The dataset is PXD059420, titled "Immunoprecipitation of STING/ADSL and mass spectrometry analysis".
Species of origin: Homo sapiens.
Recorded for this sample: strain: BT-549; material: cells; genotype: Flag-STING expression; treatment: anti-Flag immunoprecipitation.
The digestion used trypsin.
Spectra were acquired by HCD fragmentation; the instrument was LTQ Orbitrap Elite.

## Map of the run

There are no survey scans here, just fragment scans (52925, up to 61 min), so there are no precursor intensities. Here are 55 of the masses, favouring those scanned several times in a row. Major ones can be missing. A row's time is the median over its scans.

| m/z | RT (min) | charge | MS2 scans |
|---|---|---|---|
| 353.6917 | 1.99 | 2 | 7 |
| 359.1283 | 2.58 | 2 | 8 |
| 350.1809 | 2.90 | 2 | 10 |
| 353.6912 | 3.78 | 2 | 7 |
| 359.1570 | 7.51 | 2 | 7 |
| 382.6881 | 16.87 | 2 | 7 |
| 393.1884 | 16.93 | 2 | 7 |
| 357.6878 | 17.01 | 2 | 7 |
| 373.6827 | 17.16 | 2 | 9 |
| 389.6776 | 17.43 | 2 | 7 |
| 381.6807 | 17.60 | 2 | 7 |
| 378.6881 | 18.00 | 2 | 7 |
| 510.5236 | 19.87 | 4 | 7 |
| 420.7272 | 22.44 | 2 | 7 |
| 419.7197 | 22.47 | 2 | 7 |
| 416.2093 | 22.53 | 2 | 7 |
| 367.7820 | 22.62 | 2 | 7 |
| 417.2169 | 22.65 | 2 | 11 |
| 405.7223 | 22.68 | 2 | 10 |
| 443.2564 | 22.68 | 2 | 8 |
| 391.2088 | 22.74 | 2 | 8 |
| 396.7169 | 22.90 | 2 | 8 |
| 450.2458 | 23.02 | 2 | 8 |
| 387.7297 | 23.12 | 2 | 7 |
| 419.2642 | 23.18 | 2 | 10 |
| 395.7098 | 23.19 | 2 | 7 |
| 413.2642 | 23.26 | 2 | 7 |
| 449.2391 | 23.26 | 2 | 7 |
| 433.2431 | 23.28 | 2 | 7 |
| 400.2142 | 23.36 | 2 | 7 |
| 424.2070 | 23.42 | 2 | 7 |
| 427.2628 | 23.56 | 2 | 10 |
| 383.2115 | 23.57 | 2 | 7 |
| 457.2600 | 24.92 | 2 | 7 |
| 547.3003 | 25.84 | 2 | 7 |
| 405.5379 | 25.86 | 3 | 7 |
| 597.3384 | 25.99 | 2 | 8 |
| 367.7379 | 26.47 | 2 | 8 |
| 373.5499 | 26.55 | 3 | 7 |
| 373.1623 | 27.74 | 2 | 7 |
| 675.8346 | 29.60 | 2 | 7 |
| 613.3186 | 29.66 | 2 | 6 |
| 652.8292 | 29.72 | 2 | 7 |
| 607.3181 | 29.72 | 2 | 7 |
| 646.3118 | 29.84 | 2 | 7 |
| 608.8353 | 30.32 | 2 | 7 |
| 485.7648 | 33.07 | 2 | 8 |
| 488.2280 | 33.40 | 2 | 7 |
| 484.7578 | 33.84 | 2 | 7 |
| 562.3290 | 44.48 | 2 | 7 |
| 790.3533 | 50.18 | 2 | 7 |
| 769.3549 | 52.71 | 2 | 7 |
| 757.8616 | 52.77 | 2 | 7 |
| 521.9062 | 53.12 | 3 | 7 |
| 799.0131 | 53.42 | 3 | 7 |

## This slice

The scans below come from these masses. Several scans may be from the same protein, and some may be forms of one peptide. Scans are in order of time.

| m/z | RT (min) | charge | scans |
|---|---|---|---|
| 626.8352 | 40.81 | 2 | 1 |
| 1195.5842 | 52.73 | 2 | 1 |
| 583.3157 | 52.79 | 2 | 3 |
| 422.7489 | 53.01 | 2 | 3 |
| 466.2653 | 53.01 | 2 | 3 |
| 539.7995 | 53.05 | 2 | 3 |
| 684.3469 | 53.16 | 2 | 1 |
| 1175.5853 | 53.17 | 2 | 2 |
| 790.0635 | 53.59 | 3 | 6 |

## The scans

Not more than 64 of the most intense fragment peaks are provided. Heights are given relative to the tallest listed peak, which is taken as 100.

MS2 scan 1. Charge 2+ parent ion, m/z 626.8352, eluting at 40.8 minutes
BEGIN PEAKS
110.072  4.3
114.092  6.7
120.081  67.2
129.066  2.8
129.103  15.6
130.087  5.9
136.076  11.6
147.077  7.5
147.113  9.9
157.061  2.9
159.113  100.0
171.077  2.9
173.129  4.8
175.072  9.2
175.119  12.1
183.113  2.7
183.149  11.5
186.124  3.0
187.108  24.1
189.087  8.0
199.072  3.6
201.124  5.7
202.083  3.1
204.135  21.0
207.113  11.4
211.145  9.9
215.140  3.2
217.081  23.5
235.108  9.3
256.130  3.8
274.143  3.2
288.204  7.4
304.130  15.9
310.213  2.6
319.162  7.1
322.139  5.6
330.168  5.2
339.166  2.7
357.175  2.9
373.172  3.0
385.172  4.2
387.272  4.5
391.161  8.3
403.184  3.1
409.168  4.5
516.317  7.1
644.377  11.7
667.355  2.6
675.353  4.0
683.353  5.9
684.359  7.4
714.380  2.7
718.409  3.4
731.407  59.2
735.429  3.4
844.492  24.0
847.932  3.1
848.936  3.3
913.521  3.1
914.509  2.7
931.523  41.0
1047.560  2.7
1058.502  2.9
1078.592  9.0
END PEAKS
Putative peptide: SSFSLSQEVLR
Estimated probability: 0.99
Fragment annotation: y1 (175.119), y2 (288.204), y3 (387.272), y4 (516.317), y5 (644.377), y6 (731.407), y7 (844.492), y8 (931.523), y9 (1078.592), b2 (175.072), b3 (322.139), b4 (409.168), y6-NH3 (714.380), y8-H2O (913.521), b2-H2O (157.061), b3-H2O (304.130), b4-H2O (391.161), a2 (147.077), int(SL-CO) (173.129), int(SL-H2O) (183.113), int(SL) (201.124), int(SF-CO) (207.113), int(SF) (235.108), int(QEV-H2O) (339.166), int(QEV) (357.175), imm(F) (120.081)

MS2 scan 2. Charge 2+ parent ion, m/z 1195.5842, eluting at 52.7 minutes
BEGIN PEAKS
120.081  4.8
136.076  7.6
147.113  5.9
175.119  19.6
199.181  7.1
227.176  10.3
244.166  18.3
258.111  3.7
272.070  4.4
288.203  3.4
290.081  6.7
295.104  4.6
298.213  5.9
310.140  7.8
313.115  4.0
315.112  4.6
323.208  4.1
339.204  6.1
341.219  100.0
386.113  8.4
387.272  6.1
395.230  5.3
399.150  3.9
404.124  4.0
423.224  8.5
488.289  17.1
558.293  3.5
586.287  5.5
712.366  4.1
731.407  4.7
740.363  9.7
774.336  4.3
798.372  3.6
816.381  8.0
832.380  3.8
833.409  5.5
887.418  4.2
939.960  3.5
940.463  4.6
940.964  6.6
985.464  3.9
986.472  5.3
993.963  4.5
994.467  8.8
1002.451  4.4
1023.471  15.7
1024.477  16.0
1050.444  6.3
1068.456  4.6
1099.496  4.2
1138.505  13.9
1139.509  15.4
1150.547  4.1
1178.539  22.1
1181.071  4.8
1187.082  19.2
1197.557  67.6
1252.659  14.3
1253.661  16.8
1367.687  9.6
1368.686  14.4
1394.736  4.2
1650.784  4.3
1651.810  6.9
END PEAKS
Putative peptide: LIAYQEPADDSSFSLSQEVLR, carrying a sodium ion in place of a proton (+21.982 Da) at an undetermined site
Estimated probability: 0.40
Also possible: something unlisted (0.60)
Fragment annotation: y1 (175.119), y2 (288.203), y3 (387.272), y6 (731.407), y11 (1252.659), y12 (1367.687), b2 (227.176), b3 (298.213), b6 (740.363), b9 (1023.471), b10 (1138.505), a2 (199.181), a6 (712.366), int(PADD) (399.150), imm(F) (120.081), imm(Y) (136.076), b9 13C (1024.477), b10 13C (1139.509), y11 13C (1253.661), y12 13C (1368.686)

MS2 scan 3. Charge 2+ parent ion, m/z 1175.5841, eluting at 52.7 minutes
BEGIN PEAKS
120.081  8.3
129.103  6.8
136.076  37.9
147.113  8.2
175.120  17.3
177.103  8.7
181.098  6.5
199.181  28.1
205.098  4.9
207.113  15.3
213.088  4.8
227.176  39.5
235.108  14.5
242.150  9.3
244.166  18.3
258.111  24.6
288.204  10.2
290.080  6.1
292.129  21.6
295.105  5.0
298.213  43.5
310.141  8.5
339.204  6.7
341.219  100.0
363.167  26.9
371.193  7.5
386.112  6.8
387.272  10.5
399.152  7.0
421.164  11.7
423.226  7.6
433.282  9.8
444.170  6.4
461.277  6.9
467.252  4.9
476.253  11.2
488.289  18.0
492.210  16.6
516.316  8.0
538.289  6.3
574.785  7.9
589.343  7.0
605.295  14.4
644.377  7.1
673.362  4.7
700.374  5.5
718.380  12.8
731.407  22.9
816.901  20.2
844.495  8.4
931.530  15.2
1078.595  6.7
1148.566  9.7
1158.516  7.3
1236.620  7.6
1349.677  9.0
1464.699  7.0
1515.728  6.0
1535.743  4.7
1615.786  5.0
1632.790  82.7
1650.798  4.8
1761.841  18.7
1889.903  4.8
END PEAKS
Putative peptide: LIAYQEPADD[-18.0106]SSFSLSQEVLR
Estimated probability: 0.35
Also possible: LIAYQEPADDS[-18.0106]SFSLSQEVLR (0.25); LIAYQEPADDSS[-18.0106]FSLSQEVLR (0.25); something unlisted (0.15)
Fragment annotation for the first candidate: y1 (175.120), y2 (288.204), y3 (387.272), y4 (516.316), y5 (644.377), y6 (731.407), y7 (844.495), y8 (931.530), y9 (1078.595), y12 (1349.677), y13 (1464.699), y14 (1535.743), y15 (1632.790), y15++ (816.901), y16 (1761.841), y17 (1889.903), b2 (227.176), b3 (298.213), b4 (461.277), b5 (589.343), b6 (718.380), y15-NH3 (1615.786), b6-H2O (700.374), a2 (199.181), a4 (433.282), int(AY-CO) (207.113), int(AY) (235.108), int(QE) (258.111), int(YQ) (292.129), int(AYQ) (363.167), int(IAYQ) (476.253), int(AYQE) (492.210), imm(F) (120.081), imm(Y) (136.076)

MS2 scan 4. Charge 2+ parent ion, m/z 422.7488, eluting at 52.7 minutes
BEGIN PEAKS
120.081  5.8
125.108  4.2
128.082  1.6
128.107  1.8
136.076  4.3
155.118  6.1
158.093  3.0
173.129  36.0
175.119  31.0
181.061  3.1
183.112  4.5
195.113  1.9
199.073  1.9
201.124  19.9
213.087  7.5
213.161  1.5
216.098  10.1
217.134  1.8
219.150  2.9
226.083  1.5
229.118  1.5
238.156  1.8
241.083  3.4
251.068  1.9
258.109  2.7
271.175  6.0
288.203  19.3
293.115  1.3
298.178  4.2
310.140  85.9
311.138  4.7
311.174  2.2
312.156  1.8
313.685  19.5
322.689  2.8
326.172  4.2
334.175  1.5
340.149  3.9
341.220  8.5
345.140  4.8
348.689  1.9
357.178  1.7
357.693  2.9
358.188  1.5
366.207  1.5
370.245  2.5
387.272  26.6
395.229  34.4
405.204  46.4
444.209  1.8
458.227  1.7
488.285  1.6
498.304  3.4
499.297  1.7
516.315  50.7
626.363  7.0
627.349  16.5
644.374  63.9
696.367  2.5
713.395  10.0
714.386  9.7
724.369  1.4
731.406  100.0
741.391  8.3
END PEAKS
Against scan 1, the neutral mass is about 408.17 Da lighter. Shared peaks include that scan's y1, y2, y3, y4, y5 and y6.
Putative peptide: LSQEVLR
Estimated probability: 0.99
Fragment annotation: y1 (175.119), y2 (288.203), y3 (387.272), y4 (516.315), y5 (644.374), y5++ (322.689), y6 (731.406), y6++ (366.207), b2 (201.124), b4 (458.227), y1-NH3 (158.093), y2-NH3 (271.175), y3-NH3 (370.245), y4-H2O (498.304), y5-H2O (626.363), y5-NH3 (627.349), y5-H2O++ (313.685), y6-H2O (713.395), y6-NH3 (714.386), y6-NH3++ (357.693), b2-H2O (183.112), b3-H2O (311.174), b3-NH3 (312.156), a2 (173.129), int(VL) (213.161), int(SQ) (216.098), int(EV) (229.118), int(QE) (258.109), int(SQE) (345.140), int(QEV) (357.178), int(SQEV) (444.209)

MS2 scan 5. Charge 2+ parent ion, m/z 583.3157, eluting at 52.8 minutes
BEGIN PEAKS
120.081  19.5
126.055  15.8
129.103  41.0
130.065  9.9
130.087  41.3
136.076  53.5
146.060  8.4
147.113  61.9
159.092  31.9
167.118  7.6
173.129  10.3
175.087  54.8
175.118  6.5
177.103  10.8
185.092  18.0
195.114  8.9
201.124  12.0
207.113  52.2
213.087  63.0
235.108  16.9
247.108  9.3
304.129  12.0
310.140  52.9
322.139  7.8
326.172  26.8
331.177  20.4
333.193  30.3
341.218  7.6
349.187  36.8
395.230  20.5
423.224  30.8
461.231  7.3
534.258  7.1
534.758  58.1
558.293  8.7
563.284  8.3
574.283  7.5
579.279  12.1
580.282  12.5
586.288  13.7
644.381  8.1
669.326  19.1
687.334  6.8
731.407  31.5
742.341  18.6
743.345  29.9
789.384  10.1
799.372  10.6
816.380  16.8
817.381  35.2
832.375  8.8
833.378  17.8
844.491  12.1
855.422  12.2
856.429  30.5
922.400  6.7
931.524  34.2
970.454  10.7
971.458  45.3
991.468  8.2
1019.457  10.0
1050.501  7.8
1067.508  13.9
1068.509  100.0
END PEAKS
Relative to scan 1, this peptide measures about 87.04 Da lighter. Shared peaks include that scan's y1, y5, y6, y7 and y8. Moved by the same mass: that scan's b3 to 235.108 (b2 here).
Putative peptide: SFSLSQEVLR
Estimated probability: 0.80
Also possible: something unlisted (0.20)
Fragment annotation: y1 (175.118), y5 (644.381), y6 (731.407), y7 (844.491), y8 (931.524), b2 (235.108), b3 (322.139), b3-H2O (304.129), a2 (207.113), imm(F) (120.081)

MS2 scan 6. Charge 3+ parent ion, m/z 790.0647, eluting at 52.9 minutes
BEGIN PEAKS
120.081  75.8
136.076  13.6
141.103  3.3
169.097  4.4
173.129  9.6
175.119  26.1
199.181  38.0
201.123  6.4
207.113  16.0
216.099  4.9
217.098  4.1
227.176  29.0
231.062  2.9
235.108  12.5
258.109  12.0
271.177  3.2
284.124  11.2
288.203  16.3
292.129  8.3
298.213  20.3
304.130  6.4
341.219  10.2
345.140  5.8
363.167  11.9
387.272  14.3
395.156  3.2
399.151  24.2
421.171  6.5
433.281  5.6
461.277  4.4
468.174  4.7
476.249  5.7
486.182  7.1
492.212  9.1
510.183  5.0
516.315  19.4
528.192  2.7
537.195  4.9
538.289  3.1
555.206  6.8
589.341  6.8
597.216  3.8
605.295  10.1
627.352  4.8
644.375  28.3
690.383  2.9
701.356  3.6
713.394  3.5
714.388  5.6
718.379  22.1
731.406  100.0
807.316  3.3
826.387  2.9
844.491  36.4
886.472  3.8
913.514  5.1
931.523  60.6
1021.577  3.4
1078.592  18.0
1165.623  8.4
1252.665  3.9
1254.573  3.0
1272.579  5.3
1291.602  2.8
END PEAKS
Relative to scan 1, this peptide measures about 1115.52 Da heavier. Recurring here: that scan's y2, y3, y4, y5, y6, y7, y8 and y9.
Putative peptide: LIAYQEPADDSSFSLSQEVLR
Estimated probability: 0.99
Fragment annotation: y1 (175.119), y2 (288.203), y3 (387.272), y4 (516.315), y5 (644.375), y6 (731.406), y7 (844.491), y8 (931.523), y9 (1078.592), y10 (1165.623), y11 (1252.665), b2 (227.176), b3 (298.213), b4 (461.277), b5 (589.341), b6 (718.379), b8 (886.472), y2-NH3 (271.177), y5-NH3 (627.352), y6-H2O (713.394), y8-H2O (913.514), b6-NH3 (701.356), b12-H2O (1272.579), a2 (199.181), a4 (433.281), a6 (690.383), int(PA-CO) (141.103), int(PA) (169.097), int(SL-CO) (173.129), int(SL) (201.123), int(AY-CO) (207.113), int(SQ) (216.099), int(DD) (231.062), int(AY) (235.108), int(QE) (258.109), int(PAD) (284.124), int(YQ) (292.129), int(SQE) (345.140), int(AYQ) (363.167), int(PADD) (399.151), int(YQE) (421.171), int(IAYQ) (476.249), int(PADDS) (486.182), int(AYQE) (492.212), imm(F) (120.081), imm(Y) (136.076)

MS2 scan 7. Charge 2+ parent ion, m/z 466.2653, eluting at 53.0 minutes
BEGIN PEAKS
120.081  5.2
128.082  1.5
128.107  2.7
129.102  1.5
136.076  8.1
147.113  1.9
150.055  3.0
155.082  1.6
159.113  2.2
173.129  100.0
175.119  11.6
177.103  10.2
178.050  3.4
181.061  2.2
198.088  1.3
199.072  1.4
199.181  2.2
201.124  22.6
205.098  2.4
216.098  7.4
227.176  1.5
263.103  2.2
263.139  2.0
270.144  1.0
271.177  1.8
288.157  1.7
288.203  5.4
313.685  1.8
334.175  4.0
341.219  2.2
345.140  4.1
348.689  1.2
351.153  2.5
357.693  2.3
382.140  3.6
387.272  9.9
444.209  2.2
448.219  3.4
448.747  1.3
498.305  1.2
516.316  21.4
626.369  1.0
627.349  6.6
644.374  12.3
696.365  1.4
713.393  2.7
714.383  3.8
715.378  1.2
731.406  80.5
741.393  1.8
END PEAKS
Compared with scan 4, the neutral mass is about 87.03 Da heavier. Shared peaks include scan 4's y1, y2, y3, y4, y5 and y6. Moved by the same mass: that scan's b2 to 288.157 (b3 here).
Putative peptide: SLSQEVLR
Estimated probability: 0.99
Fragment annotation: y1 (175.119), y2 (288.203), y3 (387.272), y4 (516.316), y5 (644.374), y6 (731.406), b2 (201.124), b3 (288.157), y2-NH3 (271.177), y4-H2O (498.305), y5-H2O (626.369), y5-NH3 (627.349), y5-H2O++ (313.685), y6-H2O (713.393), y6-NH3 (714.383), y6-NH3++ (357.693), b3-H2O (270.144), a2 (173.129), int(SQ-H2O) (198.088), int(SQ) (216.098), int(SQE) (345.140), int(SQEV) (444.209)

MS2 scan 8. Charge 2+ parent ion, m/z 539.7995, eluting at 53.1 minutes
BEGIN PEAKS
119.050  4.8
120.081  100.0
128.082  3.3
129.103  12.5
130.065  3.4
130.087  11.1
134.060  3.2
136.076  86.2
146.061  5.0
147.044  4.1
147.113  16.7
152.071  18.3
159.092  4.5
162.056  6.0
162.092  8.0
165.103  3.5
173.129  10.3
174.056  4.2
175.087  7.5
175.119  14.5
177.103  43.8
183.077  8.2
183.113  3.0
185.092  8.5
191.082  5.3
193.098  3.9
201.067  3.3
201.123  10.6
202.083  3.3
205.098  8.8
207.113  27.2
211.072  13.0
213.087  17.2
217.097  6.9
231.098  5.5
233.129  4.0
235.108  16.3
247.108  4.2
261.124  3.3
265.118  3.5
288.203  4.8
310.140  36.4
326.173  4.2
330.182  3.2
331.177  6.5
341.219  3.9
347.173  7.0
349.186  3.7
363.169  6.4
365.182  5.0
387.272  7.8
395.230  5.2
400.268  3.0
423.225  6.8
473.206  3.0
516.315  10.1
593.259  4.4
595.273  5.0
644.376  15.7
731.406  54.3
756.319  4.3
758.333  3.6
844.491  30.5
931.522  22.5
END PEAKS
Compared with scan 7, this peptide measures about 147.07 Da heavier. The peaks in common include that scan's y1, y2, y3, y4, y5 and y6.
Putative peptide: FSLSQEVLR
Estimated probability: 0.99
Fragment annotation: y1 (175.119), y2 (288.203), y3 (387.272), y4 (516.315), y5 (644.376), y6 (731.406), y7 (844.491), y8 (931.522), b2 (235.108), b2-H2O (217.097), b3-H2O (330.182), a2 (207.113), int(SL-CO) (173.129), int(SL-H2O) (183.113), int(SL) (201.123), imm(F) (120.081)

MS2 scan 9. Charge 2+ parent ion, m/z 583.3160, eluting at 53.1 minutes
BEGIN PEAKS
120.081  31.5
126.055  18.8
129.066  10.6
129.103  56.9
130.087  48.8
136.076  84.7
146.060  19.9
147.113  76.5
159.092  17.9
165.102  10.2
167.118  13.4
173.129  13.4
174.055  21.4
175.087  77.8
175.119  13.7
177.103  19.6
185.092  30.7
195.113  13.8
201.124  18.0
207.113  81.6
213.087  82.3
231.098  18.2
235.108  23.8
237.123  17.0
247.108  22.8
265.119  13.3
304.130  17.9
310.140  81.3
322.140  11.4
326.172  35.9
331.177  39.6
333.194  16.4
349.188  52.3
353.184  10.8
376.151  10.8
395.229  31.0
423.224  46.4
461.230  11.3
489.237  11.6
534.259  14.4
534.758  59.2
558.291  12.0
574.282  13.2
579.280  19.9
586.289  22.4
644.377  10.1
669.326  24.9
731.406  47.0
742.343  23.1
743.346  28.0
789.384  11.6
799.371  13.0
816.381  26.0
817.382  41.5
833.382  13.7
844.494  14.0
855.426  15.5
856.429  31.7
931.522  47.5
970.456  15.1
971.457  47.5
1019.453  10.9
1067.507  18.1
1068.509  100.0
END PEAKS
Against scan 8, this peptide measures about 87.03 Da heavier. Recurring here: that scan's y1, y5, y6, y7 and y8. Moved by the same mass: scan 8's b2 to 322.140 (b3 here).
Putative peptide: SFSLSQEVLR
Estimated probability: 0.90
Fragment annotation: y1 (175.119), y5 (644.377), y6 (731.406), y7 (844.494), y8 (931.522), b2 (235.108), b3 (322.140), b3-H2O (304.130), a2 (207.113), imm(F) (120.081)

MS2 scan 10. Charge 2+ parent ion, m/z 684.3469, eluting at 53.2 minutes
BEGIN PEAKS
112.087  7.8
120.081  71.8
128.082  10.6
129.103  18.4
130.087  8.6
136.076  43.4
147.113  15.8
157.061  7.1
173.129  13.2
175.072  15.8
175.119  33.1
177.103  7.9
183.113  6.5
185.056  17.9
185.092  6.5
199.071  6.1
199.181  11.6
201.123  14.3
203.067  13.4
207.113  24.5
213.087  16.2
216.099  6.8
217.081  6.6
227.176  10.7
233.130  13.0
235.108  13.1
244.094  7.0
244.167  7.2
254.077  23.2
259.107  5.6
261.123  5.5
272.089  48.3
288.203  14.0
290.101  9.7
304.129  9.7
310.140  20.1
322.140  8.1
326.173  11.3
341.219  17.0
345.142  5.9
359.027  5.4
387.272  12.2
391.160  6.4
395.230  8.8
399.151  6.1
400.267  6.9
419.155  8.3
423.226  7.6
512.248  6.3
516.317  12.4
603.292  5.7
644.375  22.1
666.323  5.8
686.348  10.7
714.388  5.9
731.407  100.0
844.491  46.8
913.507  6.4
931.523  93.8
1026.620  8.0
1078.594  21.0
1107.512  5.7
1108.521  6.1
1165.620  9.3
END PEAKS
Against scan 1, this peptide measures about 115.02 Da heavier. Shared peaks include that scan's y2, y3, y4, y5, y6, y7, y8 and y9. Moved by the same mass: that scan's b2 to 290.101 (b3 here).
Putative peptide: DSSFSLSQEVLR
Estimated probability: 0.99
Fragment annotation: y1 (175.119), y2 (288.203), y3 (387.272), y4 (516.317), y5 (644.375), y6 (731.407), y7 (844.491), y8 (931.523), y9 (1078.594), y10 (1165.620), b2 (203.067), b3 (290.101), y8-H2O (913.507), b2-H2O (185.056), b3-H2O (272.089), b4-H2O (419.155), a2 (175.072), int(SL-CO) (173.129), int(SL-H2O) (183.113), int(SL) (201.123), int(SF-CO) (207.113), int(SQ) (216.099), int(SF) (235.108), int(SSF-H2O) (304.129), int(SSF) (322.140), int(SQE) (345.142), imm(R-NH3) (112.087), imm(F) (120.081)

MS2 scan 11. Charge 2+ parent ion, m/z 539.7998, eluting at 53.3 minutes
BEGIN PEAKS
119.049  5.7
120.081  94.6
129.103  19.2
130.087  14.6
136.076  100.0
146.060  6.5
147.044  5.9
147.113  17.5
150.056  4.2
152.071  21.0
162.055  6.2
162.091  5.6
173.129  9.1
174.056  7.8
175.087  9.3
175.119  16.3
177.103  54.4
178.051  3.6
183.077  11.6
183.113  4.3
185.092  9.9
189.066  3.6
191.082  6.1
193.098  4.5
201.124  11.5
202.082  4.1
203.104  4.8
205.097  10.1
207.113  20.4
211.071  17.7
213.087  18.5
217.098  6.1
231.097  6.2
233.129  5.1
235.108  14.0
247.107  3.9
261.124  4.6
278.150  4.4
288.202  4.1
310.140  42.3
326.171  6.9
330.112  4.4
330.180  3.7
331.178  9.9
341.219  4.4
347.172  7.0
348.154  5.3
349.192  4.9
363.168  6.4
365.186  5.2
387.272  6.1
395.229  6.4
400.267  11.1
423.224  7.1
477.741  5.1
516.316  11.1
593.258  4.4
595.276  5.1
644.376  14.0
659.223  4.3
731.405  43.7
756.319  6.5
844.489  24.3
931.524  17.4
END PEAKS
The same precursor as scan 8 and at about the same time. Shared peaks include scan 8's y1, y2, y3, y4, y5, y6, y7 and y8.
Putative peptide: FSLSQEVLR
Estimated probability: 0.99
Fragment annotation: y1 (175.119), y2 (288.202), y3 (387.272), y4 (516.316), y5 (644.376), y6 (731.405), y7 (844.489), y8 (931.524), b2 (235.108), b2-H2O (217.098), b3-H2O (330.180), a2 (207.113), imm(F) (120.081)

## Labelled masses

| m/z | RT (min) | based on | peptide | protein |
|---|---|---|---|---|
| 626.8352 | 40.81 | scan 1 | SSFSLSQEVLR | STING1 |
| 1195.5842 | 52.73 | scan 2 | LIAYQEPADDSSFSLSQEVLR with a sodium ion in place of a proton (+21.982 Da) (unlocalised) (only a guess) | STING1, if the peptide is right |
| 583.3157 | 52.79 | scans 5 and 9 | SFSLSQEVLR | STING1 |
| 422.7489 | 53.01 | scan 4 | LSQEVLR | STING1 |
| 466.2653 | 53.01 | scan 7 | SLSQEVLR | STING1 |
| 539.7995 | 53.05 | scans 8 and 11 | FSLSQEVLR | STING1 |
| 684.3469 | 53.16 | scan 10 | DSSFSLSQEVLR | STING1 |
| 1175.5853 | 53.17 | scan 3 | LIAYQEPADD[-18.0106]SSFSLSQEVLR (site uncertain) | STING1 |
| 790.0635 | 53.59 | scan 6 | LIAYQEPADDSSFSLSQEVLR | STING1 |

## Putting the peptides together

- Scans 1, 3, 4, 6, 7, 8, 9, 10 and 11: 7 peptides of Stimulator of interferon genes protein (STING1, Q86WV6). These scans cover residues 311-331 of its 379 residues. Scans 2 and 5 may belong here too.